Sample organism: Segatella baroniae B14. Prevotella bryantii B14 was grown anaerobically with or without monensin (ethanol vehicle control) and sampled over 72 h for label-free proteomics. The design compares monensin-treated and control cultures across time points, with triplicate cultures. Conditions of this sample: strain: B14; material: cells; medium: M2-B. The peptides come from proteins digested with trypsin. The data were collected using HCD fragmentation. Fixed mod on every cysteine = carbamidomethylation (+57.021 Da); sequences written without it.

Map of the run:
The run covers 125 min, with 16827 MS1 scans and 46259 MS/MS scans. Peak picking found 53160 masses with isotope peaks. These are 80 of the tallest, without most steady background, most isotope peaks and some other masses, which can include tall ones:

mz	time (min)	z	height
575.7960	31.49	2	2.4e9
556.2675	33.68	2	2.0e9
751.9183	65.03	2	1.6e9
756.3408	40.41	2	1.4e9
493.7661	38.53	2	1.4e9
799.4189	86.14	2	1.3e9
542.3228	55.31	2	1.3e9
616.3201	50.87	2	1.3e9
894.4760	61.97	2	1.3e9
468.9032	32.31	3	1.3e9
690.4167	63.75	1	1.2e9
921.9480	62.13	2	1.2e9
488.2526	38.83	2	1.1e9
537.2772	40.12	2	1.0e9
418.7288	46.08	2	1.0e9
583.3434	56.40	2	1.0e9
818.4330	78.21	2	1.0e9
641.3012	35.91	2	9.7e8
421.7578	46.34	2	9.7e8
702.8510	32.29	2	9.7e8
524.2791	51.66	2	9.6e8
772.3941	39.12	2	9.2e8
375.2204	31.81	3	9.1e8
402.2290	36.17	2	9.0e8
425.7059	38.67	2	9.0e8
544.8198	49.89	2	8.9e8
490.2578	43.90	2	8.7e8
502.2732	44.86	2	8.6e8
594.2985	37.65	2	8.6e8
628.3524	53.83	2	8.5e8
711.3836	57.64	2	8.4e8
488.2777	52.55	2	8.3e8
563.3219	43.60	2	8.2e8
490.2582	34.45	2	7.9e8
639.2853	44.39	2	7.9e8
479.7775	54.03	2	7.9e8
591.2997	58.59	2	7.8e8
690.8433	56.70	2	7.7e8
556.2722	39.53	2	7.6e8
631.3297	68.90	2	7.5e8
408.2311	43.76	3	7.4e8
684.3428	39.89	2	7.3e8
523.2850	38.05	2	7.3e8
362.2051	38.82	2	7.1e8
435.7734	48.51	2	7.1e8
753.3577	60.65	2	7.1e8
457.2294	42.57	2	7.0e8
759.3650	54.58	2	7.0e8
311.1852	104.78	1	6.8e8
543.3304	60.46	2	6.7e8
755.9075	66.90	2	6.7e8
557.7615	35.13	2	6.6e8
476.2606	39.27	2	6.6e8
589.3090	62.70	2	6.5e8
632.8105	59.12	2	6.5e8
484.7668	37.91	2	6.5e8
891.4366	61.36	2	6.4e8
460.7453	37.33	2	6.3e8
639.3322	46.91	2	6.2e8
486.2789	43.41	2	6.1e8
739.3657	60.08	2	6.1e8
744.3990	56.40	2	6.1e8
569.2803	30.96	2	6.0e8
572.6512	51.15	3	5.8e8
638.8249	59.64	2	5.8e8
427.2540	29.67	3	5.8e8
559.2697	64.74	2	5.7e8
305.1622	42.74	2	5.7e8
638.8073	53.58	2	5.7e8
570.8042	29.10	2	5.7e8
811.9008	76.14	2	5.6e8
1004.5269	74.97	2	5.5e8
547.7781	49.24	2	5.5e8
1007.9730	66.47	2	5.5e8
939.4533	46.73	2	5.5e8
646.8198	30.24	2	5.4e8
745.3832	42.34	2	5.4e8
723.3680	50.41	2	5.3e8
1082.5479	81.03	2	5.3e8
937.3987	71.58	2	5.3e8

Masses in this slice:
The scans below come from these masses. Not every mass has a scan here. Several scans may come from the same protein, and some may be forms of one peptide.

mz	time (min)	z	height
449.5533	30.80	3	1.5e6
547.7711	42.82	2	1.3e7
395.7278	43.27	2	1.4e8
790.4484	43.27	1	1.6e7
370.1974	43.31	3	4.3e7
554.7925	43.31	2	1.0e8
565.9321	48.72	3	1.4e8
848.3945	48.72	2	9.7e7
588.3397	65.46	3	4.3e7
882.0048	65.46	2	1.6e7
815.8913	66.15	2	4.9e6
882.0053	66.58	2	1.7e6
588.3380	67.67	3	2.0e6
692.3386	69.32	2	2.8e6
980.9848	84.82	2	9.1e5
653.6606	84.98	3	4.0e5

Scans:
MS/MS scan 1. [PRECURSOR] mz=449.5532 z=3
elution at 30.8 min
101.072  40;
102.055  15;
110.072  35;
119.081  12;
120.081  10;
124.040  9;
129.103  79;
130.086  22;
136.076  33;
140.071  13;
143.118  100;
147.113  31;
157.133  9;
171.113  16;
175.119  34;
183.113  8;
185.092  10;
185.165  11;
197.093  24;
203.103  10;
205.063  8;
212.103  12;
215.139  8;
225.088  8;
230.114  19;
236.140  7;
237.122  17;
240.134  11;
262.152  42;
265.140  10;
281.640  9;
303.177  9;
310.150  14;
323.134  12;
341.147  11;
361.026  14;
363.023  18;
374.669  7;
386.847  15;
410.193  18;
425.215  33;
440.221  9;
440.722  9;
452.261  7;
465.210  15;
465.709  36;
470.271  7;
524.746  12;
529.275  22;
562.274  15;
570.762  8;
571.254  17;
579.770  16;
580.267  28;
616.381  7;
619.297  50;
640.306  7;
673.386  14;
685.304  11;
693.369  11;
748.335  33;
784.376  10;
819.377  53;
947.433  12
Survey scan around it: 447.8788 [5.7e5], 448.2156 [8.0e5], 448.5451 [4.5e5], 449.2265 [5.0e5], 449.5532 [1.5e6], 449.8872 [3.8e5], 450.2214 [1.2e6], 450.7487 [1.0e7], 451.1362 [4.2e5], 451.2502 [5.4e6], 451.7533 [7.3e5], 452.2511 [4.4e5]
Putative peptide: GLQTQAEGHYSR [firm]
Source protein: Uncharacterized protein (PBR_1712, D8DV96, Segatella baroniae)
Marked peaks:
mz,ion
143.118,a2
819.377,y7
619.297,y5
262.152,y2
101.072,imm(Q)
465.709,y8-17(2+)
110.072,imm(H)
175.119,y1
748.335,y6
136.076,imm(Y)
425.215,y3
580.267,y10-17(2+)
230.114,int. QT
410.193,y7(2+)
171.113,b2
579.770,y10-18(2+)
102.055,imm(E)
562.274,y4
465.210,y8-18(2+)
310.150,y5(2+)
947.433,y8
212.103,int. QT-18
524.746,y9(2+)
281.640,y4(2+)
374.669,y6(2+)

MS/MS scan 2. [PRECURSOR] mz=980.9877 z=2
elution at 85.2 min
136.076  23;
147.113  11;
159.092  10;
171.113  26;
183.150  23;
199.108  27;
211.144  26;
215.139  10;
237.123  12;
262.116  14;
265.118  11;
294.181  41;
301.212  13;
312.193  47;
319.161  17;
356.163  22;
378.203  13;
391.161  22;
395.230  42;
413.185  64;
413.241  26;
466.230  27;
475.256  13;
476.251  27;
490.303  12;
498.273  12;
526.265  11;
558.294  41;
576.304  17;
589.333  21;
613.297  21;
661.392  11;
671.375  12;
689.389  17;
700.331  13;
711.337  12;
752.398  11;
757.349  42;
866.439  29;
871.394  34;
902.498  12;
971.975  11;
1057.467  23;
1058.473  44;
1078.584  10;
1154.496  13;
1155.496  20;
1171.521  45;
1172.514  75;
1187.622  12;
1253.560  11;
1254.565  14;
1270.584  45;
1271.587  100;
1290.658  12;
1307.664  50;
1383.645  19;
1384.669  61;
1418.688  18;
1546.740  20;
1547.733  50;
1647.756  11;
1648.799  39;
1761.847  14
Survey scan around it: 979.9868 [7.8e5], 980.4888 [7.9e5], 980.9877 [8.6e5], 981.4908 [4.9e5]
Putative peptide: TPLTYIVNWNGSFFGDK via the M+2 peak [firm]
Source protein: Uncharacterized protein (PBR_1712, D8DV96, Segatella baroniae)
Marked peaks:
mz,ion
1271.587,y11 iso1
1172.514,y10 iso1
1547.733,y13 iso1
312.193,b3
1270.584,y11
1171.521,y10
1058.473,y9 iso1
757.349,y7
395.230,b4-18
558.294,b5-18
294.181,b3-18
871.394,y8
199.108,b2
466.230,y4
171.113,a2
413.241,b4
211.144,int. PL
183.150,int. PL-28
1057.467,y9
136.076,imm(Y)
613.297,y5
1155.496,y10-17 iso1
1546.740,y13
576.304,b5
689.389,b6
319.161,y3
1254.565,y11-17 iso1
700.331,y6
475.256,int. PLTY
378.203,int. LTY
1154.496,y10-17
237.123,int. TY-28
671.375,b6-18
902.498,b8
147.113,y1
265.118,int. TY
1647.756,y14
661.392,a6
1253.560,y11-17
215.139,int. LT
159.092,imm(W)

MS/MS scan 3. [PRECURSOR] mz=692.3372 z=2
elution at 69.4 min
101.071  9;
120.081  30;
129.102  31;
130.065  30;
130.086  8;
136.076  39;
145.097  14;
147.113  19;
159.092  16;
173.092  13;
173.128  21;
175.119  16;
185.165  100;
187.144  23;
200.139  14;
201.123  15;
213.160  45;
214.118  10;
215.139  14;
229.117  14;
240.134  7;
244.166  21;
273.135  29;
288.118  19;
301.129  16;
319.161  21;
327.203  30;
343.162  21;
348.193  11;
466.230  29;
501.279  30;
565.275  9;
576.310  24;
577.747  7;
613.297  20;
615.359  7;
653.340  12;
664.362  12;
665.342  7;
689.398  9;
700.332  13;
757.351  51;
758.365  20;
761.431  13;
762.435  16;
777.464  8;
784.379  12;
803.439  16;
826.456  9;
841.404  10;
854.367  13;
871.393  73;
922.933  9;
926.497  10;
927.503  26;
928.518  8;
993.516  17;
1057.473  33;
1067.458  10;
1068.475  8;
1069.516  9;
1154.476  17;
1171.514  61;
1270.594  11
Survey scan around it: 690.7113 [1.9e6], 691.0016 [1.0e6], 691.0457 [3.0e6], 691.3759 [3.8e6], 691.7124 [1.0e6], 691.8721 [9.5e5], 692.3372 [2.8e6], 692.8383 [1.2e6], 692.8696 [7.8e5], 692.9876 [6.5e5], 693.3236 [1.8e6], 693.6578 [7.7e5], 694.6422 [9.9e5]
Putative peptide: IVNWNGSFFGDK [firm]
Source protein: Uncharacterized protein (PBR_1712, D8DV96, Segatella baroniae)
Marked peaks:
mz,ion
185.165,a2
871.393,y8
1171.514,y10
757.351,y7
213.160,b2
1057.473,y9
129.102,y1-18
327.203,b3
120.081,imm(F)
466.230,y4
273.135,int. NW-28
319.161,y3
613.297,y5
147.113,y1
159.092,imm(W)
301.129,int. NW
854.367,y8-17
700.332,y6
1270.594,y11
214.118,int. VN
130.086,y1-17
577.747,y10-17(2+)

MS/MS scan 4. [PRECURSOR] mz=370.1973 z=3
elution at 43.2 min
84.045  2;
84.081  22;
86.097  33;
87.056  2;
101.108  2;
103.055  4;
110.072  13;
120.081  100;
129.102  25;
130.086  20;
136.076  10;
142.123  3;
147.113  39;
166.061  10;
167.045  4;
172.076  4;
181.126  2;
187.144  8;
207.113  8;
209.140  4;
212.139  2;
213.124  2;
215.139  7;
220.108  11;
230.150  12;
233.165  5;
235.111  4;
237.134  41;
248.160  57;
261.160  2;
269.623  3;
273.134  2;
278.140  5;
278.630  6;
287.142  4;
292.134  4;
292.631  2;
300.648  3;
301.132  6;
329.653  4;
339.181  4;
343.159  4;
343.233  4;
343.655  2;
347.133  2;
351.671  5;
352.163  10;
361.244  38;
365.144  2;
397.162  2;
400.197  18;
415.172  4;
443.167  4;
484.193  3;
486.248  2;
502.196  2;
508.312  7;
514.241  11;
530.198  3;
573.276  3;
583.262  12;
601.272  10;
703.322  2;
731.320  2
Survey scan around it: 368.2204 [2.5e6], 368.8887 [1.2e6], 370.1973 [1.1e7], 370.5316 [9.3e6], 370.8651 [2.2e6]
Putative peptide: VHYNSFITK [firm]
Source protein: Uncharacterized protein (PBR_1712, D8DV96, Segatella baroniae)
Marked peaks:
mz,ion
120.081,imm(F)
248.160,y2
237.134,b2
147.113,y1
361.244,y3
86.097,imm(L/I)
129.102,y1-18
84.081,imm(K-17)
130.086,y1-17
400.197,b3
110.072,imm(H)
583.262,b5-18
230.150,y2-18
514.241,b4
136.076,imm(Y)
601.272,b5
187.144,int. IT-28
508.312,y4
215.139,int. IT
233.165,int. FI-28
209.140,a2
292.134,b5-18(2+)
415.172,int. HYN
343.233,y3-18
573.276,a5
181.126,y3(2+)
87.056,imm(N)
101.108,imm(K)
486.248,a4
731.320,b6-17
365.144,int. YNS
261.160,int. FI
347.133,int. YNS-18

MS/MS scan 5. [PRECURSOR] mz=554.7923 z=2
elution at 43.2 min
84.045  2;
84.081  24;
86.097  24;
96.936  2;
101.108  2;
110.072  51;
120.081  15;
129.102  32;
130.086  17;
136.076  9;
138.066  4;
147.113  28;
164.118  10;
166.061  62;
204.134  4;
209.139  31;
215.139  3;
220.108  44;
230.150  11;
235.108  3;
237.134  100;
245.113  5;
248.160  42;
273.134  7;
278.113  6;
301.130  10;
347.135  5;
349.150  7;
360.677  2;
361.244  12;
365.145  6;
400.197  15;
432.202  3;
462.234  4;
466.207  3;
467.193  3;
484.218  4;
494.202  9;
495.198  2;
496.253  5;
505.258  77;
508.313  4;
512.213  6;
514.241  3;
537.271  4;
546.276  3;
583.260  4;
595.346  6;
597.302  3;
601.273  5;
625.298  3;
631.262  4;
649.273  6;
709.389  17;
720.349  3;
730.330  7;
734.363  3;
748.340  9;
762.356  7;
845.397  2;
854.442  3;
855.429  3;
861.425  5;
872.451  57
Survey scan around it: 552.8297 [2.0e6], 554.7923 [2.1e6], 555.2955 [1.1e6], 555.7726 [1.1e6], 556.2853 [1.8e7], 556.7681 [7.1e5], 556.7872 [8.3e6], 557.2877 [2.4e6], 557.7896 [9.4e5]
The same neutral mass as scan 4, at another charge and at about the same time. The peaks in common include scan 4's b2, b3, b4, b5, y1, y2, y3 and y4.
Putative peptide: VHYNSFITK [firm]
Source protein: Uncharacterized protein (PBR_1712, D8DV96, Segatella baroniae)
Marked peaks:
mz,ion
237.134,b2
505.258,y8(2+)
872.451,y7
110.072,imm(H)
248.160,y2
129.102,y1-18
209.139,a2
147.113,y1
84.081,imm(K-17)
86.097,imm(L/I)
130.086,y1-17
709.389,y6
120.081,imm(F)
400.197,b3
361.244,y3
230.150,y2-18
301.130,int. HY
748.340,b6
136.076,imm(Y)
349.150,int. NSF
730.330,b6-18
273.134,int. HY-28
595.346,y5
365.145,int. YNS
278.113,int. YN
512.213,int. YNSF
601.273,b5
347.135,int. YNS-18
496.253,y8-18(2+)
861.425,b7
508.313,y4
462.234,int. NSFI
583.260,b5-18
546.276,parent-17(2+)
215.139,int. IT
720.349,a6
514.241,b4
854.442,y7-18
855.429,y7-17
235.108,int. SF
101.108,imm(K)

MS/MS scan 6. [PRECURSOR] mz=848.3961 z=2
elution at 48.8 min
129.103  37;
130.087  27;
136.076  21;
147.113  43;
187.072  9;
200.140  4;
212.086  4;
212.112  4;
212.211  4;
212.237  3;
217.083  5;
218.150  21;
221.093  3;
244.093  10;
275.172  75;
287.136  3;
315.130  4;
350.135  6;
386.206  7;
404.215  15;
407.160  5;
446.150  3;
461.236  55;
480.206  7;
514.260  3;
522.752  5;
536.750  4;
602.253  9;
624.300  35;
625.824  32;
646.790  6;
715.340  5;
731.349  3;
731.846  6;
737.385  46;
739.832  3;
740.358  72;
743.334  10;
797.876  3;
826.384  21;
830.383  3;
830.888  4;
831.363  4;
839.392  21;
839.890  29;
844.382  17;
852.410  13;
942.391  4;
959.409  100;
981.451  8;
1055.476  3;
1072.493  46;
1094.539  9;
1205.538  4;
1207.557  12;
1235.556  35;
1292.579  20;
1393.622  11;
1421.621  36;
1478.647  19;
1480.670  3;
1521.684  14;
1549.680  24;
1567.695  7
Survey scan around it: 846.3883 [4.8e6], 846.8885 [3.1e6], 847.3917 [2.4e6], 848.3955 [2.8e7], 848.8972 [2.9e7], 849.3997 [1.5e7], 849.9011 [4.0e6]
Putative peptide: TDNDRLEDIYGEGAK [firm]
Source protein: Uncharacterized protein (PBR_1712, D8DV96, Segatella baroniae)
Marked peaks:
mz,ion
959.409,b8
275.172,y3
740.358,y13(2+)
461.236,y5
737.385,y7
1072.493,b9
147.113,y1
129.103,y1-18
1421.621,b12
1235.556,b10
624.300,y6
625.824,y11(2+)
839.890,parent-17(2+)
130.087,y1-17
1549.680,b14
218.150,y2
136.076,imm(Y)
839.392,parent-18(2+)
1292.579,b11
1478.647,b13
844.382,b7
404.215,y4
1521.684,a14
852.410,y8
1207.557,a10
1393.622,a12
244.093,int. GEG
602.253,b5
187.072,int. GE
1094.539,y10
981.451,y9
386.206,y4-18
480.206,b8(2+)
350.135,int. YGE
731.846,y13-17(2+)
646.790,b11(2+)
715.340,b6
407.160,int. YGEG
217.083,b2
200.140,y2-18
942.391,b8-17
536.750,b9(2+)
315.130,int. GEGA
739.832,b13(2+)
797.876,y14(2+)
731.349,y13-18(2+)
221.093,int. YG
514.260,int. DRLE
446.150,b4
1055.476,b9-17

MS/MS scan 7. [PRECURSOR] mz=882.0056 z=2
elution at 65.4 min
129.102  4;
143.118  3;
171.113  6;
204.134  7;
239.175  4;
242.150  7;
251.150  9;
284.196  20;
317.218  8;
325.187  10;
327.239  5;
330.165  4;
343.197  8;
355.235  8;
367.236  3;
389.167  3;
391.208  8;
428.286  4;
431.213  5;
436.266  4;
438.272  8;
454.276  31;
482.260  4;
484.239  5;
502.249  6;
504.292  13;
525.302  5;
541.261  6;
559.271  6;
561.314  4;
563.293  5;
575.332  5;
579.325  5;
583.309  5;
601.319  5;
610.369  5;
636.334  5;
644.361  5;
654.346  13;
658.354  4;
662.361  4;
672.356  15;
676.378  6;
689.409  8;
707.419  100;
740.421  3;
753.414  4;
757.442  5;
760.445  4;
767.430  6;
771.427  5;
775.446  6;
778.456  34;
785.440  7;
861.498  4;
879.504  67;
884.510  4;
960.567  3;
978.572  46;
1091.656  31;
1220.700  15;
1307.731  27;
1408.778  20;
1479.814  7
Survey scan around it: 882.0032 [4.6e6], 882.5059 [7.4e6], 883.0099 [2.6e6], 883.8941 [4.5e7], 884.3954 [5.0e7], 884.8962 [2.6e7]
Putative peptide: LGIATSELVTAPGVHLGK [firm]
Source protein: Uncharacterized protein (PBR_1712, D8DV96, Segatella baroniae)
Marked peaks:
mz,ion
707.419,y7
879.504,y9
978.572,y10
778.456,y8
1091.656,y11
454.276,y4
1307.731,y13
284.196,b3
1408.778,y14
1220.700,y12
672.356,b7
504.292,int. PGVHL
654.346,b7-18
325.187,int. APGV
251.150,int. HL
391.208,int. PGVH
438.272,b5-18
317.218,y3
343.197,int. GIAT
355.235,b4
242.150,int. GIA
785.440,b8
204.134,y2
1479.814,y15
767.430,b8-18
171.113,b2
327.239,a4
644.361,a7
431.213,int. TSEL
610.369,y6
525.302,b6-18
757.442,a8
330.165,int. SEL
561.314,int. PGVHLG
129.102,y1-18
436.266,y4-18
861.498,y9-18
884.510,b9
389.167,int. ATSE
960.567,y10-18
143.118,a2

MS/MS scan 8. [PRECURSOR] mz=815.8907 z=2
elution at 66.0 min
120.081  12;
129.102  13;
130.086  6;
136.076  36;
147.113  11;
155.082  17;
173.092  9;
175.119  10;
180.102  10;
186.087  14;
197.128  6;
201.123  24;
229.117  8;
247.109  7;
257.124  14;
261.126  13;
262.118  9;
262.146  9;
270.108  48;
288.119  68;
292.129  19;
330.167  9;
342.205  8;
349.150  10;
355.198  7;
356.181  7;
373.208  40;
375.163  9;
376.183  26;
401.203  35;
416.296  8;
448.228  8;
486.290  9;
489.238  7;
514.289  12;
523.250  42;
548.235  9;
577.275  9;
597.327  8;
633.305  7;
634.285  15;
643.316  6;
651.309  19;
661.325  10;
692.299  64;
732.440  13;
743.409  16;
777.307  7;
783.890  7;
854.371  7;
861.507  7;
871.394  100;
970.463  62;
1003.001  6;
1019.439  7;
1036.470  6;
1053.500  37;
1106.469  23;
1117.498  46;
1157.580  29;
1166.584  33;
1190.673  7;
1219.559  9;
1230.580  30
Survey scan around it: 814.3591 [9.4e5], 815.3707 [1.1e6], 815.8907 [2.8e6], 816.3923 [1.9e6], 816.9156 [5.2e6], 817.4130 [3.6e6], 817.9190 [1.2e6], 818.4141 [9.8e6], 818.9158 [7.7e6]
Putative peptide: ATDILM[Oxidation]VGYQFNDK [firm]
Source protein: Uncharacterized protein (PBR_1712, D8DV96, Segatella baroniae)
Marked peaks:
mz,ion
871.394,y7
288.119,b3
970.463,y8
270.108,b3-18
1117.498,y9
523.250,y4
373.208,a4
1053.500,y9-64
136.076,imm(Y)
401.203,b4
1166.584,y10-64
1230.580,y10
376.183,y3
201.123,int. DI-28
292.129,int. YQ
651.309,y5
155.082,b2-18
634.285,y5-17
129.102,y1-18
261.126,int. LM[Oxidation]
514.289,b5
120.081,imm(F)
147.113,y1
349.150,int. GYQ
661.325,b6
173.092,b2
262.118,int. FN
330.167,int. TDI
486.290,a5
229.117,int. DI
342.205,int. DIL
597.327,b6-64
633.305,y5-18
247.109,int. M[Oxidation]V
489.238,int. DILM[Oxidation]
783.890,parent-64(2+)
854.371,y7-17
643.316,b6-18
130.086,y1-17

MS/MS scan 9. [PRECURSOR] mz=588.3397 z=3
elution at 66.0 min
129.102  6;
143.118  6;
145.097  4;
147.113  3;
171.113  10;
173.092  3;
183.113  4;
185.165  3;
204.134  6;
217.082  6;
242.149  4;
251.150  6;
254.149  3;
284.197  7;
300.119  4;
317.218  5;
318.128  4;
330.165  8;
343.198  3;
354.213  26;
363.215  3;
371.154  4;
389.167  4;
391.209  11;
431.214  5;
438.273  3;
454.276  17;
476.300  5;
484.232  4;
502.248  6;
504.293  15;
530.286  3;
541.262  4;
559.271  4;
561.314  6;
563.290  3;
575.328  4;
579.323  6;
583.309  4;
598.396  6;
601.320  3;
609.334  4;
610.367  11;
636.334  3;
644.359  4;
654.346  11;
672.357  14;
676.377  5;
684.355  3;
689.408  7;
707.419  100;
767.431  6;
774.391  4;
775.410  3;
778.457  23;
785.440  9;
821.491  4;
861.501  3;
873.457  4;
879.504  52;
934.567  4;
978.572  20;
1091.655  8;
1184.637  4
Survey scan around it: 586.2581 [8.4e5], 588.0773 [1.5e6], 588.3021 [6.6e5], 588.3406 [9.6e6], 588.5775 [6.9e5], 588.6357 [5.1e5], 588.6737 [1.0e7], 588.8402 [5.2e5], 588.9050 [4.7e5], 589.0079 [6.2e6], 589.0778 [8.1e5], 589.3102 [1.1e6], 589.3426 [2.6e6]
Same neutral mass as scan 7, at another charge. Shared peaks include scan 7's y3, y4, y6, y7, y8, y9, y10 and y11.
Putative peptide: LGIATSELVTAPGVHLGK [firm]
Source protein: Uncharacterized protein (PBR_1712, D8DV96, Segatella baroniae)
Marked peaks:
mz,ion
707.419,y7
879.504,y9
354.213,y7(2+)
778.457,y8
978.572,y10
454.276,y4
504.293,int. PGVHL
672.357,b7
610.367,y6
654.346,b7-18
391.209,int. PGVH
171.113,b2
785.440,b8
1091.655,y11
330.165,int. SEL
284.197,b3
251.150,int. HL
767.431,b8-18
217.082,int. SE
204.134,y2
143.118,a2
129.102,y1-18
561.314,int. PGVHLG
431.214,int. TSEL
317.218,y3
318.128,int. TSE
300.119,int. TSE-18
145.097,int. AT-28
389.167,int. ATSE
644.359,a7
242.149,int. GIA
343.198,int. GIAT
147.113,y1
861.501,y9-18
173.092,int. AT
254.149,int. PGV
438.273,b5-18

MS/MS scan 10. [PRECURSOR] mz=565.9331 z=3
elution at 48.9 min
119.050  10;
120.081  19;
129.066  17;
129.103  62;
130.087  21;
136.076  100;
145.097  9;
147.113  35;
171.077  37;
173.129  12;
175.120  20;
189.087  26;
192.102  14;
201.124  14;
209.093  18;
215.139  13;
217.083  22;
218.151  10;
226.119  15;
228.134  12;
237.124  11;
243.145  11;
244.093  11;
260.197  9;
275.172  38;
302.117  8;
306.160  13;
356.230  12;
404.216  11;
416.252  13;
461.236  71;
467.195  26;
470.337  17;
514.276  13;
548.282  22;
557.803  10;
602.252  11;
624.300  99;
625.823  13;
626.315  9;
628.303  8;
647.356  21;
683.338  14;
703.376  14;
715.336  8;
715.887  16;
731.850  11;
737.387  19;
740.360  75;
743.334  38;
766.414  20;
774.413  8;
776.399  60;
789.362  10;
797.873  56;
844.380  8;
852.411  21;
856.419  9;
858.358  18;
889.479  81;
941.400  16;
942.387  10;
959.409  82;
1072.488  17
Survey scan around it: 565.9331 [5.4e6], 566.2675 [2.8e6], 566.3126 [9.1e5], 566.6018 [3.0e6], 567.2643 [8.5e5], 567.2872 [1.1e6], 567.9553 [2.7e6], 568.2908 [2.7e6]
The same neutral mass as scan 6, at another charge and at about the same time. The peaks in common include that scan's y4, y5, y6, y7, y8, y11(2+), y13(2+) and y14(2+).
Putative peptide: TDNDRLEDIYGEGAK [firm]
Source protein: Uncharacterized protein (PBR_1712, D8DV96, Segatella baroniae)
Marked peaks:
mz,ion
136.076,imm(Y)
624.300,y6
959.409,b8
740.360,y13(2+)
461.236,y5
129.103,y1-18
797.873,y14(2+)
275.172,y3
147.113,y1
189.087,a2
217.083,b2
852.411,y8
130.087,y1-17
737.387,y7
1072.488,b9
129.066,int. GA
941.400,b8-18
201.124,y2-17
683.338,y12(2+)
625.823,y11(2+)
731.850,y13-17(2+)
244.093,int. GEG
602.252,b5
404.216,y4
789.362,y14-17(2+)
218.151,y2
942.387,b8-17
715.336,b6
844.380,b7

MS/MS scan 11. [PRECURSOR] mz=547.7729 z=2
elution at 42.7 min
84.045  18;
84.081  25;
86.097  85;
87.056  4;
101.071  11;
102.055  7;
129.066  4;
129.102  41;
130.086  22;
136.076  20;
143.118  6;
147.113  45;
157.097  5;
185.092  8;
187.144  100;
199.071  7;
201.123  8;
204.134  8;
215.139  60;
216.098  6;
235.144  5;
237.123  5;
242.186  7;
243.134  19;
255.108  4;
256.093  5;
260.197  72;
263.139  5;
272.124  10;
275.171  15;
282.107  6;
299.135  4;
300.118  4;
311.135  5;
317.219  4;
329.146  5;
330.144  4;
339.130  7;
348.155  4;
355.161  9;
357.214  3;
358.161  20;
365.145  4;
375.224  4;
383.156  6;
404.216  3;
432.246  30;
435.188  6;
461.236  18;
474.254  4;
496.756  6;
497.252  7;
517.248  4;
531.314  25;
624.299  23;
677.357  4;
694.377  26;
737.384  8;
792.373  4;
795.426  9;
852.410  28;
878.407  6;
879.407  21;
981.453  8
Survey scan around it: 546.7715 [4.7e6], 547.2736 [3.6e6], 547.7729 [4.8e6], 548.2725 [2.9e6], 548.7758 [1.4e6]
Against scan 10, the neutral mass is about 601.25 Da lighter. Shared peaks include that scan's y1, y3, y4, y5, y6, y7 and y8. Moved by the same mass: scan 10's b7 to 243.134 (b2 here), b8 to 358.161 (b3 here).
Putative peptide: LEDIYGEGAK [firm]
Source protein: Uncharacterized protein (PBR_1712, D8DV96, Segatella baroniae)
Marked peaks:
mz,ion
86.097,imm(L/I)
215.139,a2
147.113,y1
129.102,y1-18
852.410,y8
84.081,imm(K-17)
624.299,y6
130.086,y1-17
136.076,imm(Y)
358.161,b3
243.134,b2
84.045,imm(E-18)
461.236,y5
275.171,y3
737.384,y7
201.123,y2-17
981.453,y9
102.055,imm(E)
404.216,y4

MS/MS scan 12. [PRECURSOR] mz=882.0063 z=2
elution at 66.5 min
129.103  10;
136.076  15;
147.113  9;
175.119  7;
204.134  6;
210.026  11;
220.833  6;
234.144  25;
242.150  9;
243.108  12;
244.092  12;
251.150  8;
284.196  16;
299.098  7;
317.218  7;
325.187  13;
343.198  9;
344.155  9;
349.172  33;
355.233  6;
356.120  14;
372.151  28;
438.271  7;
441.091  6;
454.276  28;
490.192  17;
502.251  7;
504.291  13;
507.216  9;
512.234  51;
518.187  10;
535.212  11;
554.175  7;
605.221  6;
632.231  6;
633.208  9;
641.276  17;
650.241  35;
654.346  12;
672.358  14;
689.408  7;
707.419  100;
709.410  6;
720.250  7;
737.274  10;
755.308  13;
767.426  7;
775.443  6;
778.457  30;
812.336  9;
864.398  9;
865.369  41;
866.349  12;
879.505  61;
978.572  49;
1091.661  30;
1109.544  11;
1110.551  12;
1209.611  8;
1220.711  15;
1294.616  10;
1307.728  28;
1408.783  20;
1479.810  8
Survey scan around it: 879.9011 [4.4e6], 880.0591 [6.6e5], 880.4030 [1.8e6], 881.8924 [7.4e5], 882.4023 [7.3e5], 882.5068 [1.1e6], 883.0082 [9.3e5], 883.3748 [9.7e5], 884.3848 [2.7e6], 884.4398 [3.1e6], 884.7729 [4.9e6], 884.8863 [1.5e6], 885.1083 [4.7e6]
Same neutral mass as scan 9, at another charge and at about the same time. Recurring here: scan 9's y2, y3, y4, y7, y8, y9, y10 and y11.
Putative peptide: LGIATSELVTAPGVHLGK [firm]
Source protein: Uncharacterized protein (PBR_1712, D8DV96, Segatella baroniae)
Marked peaks:
mz,ion
707.419,y7
879.505,y9
978.572,y10
778.457,y8
1091.661,y11
454.276,y4
1307.728,y13
1408.783,y14
284.196,b3
1220.711,y12
672.358,b7
504.291,int. PGVHL
325.187,int. APGV
654.346,b7-18
129.103,y1-18
343.198,int. GIAT
147.113,y1
242.150,int. GIA
251.150,int. HL
1479.810,y15
438.271,b5-18
767.426,b8-18
317.218,y3
355.233,b4
204.134,y2

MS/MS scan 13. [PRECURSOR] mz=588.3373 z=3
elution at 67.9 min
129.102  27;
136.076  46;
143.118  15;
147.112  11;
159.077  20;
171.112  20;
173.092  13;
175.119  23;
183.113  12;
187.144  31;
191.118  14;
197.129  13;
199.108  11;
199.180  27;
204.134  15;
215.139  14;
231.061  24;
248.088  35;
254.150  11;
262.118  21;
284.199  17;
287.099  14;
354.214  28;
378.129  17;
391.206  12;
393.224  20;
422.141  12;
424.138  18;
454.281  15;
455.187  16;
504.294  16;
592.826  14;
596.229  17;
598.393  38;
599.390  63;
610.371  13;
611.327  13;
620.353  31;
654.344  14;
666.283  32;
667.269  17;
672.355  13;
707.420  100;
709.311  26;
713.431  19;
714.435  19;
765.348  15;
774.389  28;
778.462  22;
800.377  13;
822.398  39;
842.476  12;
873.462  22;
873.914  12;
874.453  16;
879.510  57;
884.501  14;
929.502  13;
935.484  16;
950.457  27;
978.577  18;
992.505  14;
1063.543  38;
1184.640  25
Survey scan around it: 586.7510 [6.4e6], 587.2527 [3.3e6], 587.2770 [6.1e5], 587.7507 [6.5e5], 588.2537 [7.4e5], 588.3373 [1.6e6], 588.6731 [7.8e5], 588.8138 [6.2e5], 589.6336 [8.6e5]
Same neutral mass as scan 7, in a different charge state, but 3 min later. Recurring here: that scan's b9, y2, y4, y6, y7, y8, y9 and y10.
Putative peptide: LGIATSELVTAPGVHLGK [firm]
Source protein: Uncharacterized protein (PBR_1712, D8DV96, Segatella baroniae)
Marked peaks:
mz,ion
707.420,y7
879.510,y9
354.214,y7(2+)
129.102,y1-18
778.462,y8
171.112,b2
978.577,y10
284.199,b3
504.294,int. PGVHL
143.118,a2
454.281,y4
204.134,y2
884.501,b9
654.344,b7-18
672.355,b7
610.371,y6
391.206,int. PGVH
147.112,y1
254.150,int. PGV

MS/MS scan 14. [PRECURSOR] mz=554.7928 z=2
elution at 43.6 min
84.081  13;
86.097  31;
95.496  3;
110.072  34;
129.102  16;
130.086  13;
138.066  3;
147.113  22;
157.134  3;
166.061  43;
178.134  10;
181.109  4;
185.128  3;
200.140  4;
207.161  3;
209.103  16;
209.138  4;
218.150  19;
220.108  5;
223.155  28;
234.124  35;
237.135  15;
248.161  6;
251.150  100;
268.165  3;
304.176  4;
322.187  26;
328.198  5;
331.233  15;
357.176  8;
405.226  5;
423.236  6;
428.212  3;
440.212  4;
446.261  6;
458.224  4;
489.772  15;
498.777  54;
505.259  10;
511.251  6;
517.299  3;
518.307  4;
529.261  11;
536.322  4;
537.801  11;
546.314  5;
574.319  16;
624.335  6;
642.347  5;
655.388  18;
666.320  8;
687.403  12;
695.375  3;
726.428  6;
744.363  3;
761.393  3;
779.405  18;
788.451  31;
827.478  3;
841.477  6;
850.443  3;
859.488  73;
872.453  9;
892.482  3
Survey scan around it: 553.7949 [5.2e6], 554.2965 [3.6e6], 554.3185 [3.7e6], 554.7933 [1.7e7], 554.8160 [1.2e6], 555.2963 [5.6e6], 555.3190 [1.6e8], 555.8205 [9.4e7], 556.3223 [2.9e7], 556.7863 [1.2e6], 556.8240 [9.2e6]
The same neutral mass as scan 4, in a different charge state and at about the same time. Shared peaks include scan 4's b2, y1 and y2.
Putative peptide: VHYNSFITK [firm]
Source protein: Uncharacterized protein (PBR_1712, D8DV96, Segatella baroniae)
Marked peaks:
mz,ion
110.072,imm(H)
86.097,imm(L/I)
147.113,y1
129.102,y1-18
237.135,b2
84.081,imm(K-17)
130.086,y1-17
505.259,y8(2+)
872.453,y7
248.161,y2
209.138,a2
428.212,y7-17(2+)
Likely also present: LHATLGADIAK, charge 2, m/z 555.32; its peaks: y2 218.150, b2 251.150, b3 322.187, y3 331.233, b4 423.236, y4 446.261, y5 517.299, b5 536.322, y6 574.319, y7 687.403, b8 779.405, y8 788.451, y9 859.488

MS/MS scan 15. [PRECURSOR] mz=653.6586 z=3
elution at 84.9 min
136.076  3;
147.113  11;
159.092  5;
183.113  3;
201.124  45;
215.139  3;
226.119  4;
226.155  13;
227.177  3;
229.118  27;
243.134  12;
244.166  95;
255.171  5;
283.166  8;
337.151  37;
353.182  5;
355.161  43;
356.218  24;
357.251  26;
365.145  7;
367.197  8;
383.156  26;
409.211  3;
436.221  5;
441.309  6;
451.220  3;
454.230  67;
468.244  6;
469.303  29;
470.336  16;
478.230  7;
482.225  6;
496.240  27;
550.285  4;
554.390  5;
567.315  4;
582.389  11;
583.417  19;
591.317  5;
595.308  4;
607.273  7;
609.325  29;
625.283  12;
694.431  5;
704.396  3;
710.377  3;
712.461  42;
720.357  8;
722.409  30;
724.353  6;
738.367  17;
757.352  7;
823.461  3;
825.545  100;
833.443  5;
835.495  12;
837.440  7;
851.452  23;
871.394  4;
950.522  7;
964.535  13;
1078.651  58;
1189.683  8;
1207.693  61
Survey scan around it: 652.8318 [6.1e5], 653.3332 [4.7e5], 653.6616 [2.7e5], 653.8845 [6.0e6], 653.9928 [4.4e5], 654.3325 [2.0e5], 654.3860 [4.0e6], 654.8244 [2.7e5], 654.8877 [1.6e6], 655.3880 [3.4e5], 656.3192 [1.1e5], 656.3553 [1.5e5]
Relative to scan 3, this peptide measures about 575.29 Da heavier. Recurring here: that scan's y1, y7 and y8.
Putative peptide: TPLTYIVNWNGSFFGDK [tentative]
Source protein: Uncharacterized protein (PBR_1712, D8DV96, Segatella baroniae), if the peptide is right
Marked peaks:
mz,ion
147.113,y1
757.352,y7
159.092,imm(W)
871.394,y8
136.076,imm(Y)

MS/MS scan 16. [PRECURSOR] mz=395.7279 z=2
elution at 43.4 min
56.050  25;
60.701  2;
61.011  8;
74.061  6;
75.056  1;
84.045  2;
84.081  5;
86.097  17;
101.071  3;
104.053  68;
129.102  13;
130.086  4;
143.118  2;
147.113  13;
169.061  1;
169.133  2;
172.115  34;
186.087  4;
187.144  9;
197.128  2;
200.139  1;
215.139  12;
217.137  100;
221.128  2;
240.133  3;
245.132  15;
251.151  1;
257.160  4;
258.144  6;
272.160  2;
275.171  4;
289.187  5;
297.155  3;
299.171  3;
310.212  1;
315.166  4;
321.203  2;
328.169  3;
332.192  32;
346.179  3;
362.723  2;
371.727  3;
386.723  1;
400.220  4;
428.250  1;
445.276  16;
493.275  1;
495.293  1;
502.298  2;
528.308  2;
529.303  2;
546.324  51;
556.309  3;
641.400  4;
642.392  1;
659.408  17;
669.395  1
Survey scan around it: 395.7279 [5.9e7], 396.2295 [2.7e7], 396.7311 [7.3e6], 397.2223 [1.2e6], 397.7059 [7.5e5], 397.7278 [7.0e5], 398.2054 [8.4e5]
Putative peptide: MLTLGQK [firm]
Source protein: Uncharacterized protein (PBR_1712, D8DV96, Segatella baroniae)
Marked peaks:
mz,ion
217.137,a2
104.053,imm(M)
546.324,y5
332.192,y3
659.408,y6
86.097,imm(L/I)
445.276,y4
245.132,b2
129.102,y1-18
147.113,y1
215.139,int. LT
187.144,int. LT-28
258.144,y2-17
74.061,imm(T)
84.081,imm(K-17)
315.166,y3-17
275.171,y2
641.400,y6-18
257.160,y2-18
400.220,int. TLGQ
186.087,int. GQ
130.086,y1-17
101.071,imm(Q)
346.179,b3
299.171,int. LGQ
328.169,b3-18
529.303,y5-17
272.160,int. TLG
197.128,int. LT-18
321.203,y6-18(2+)
84.045,imm(Q-17)
528.308,y5-18
386.723,parent-18(2+)
428.250,y4-17

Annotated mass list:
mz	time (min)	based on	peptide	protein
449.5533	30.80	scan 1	GLQTQAEGHYSR	Uncharacterized protein (D8DV96)
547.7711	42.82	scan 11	LEDIYGEGAK	Uncharacterized protein (D8DV96)
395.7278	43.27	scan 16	MLTLGQK	Uncharacterized protein (D8DV96)
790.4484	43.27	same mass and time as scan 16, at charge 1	MLTLGQK	Uncharacterized protein (D8DV96)
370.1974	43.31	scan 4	VHYNSFITK	Uncharacterized protein (D8DV96)
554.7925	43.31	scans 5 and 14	VHYNSFITK	Uncharacterized protein (D8DV96)
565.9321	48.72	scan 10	TDNDRLEDIYGEGAK	Uncharacterized protein (D8DV96)
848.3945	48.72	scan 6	TDNDRLEDIYGEGAK	Uncharacterized protein (D8DV96)
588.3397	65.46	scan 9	LGIATSELVTAPGVHLGK	Uncharacterized protein (D8DV96)
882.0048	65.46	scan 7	LGIATSELVTAPGVHLGK	Uncharacterized protein (D8DV96)
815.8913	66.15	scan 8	ATDILM[Oxidation]VGYQFNDK	Uncharacterized protein (D8DV96)
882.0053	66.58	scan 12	LGIATSELVTAPGVHLGK	Uncharacterized protein (D8DV96)
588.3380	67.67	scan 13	LGIATSELVTAPGVHLGK	Uncharacterized protein (D8DV96)
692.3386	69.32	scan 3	IVNWNGSFFGDK	Uncharacterized protein (D8DV96)
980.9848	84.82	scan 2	TPLTYIVNWNGSFFGDK via the M+2 peak	Uncharacterized protein (D8DV96)
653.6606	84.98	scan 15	TPLTYIVNWNGSFFGDK (uncertain)	Uncharacterized protein (D8DV96), if the peptide is right

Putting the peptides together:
- Scans 1, 2, 3, 4, 5, 6, 7, 8, 9, 10, 11, 12, 13, 14 and 16: 9 peptides of Uncharacterized protein (PBR_1712, D8DV96, Segatella baroniae). These scans cover residues 111-124, 184-198, 213-229, 237-255 and 277-303 of its 395 residues. Scan 15 may belong here too.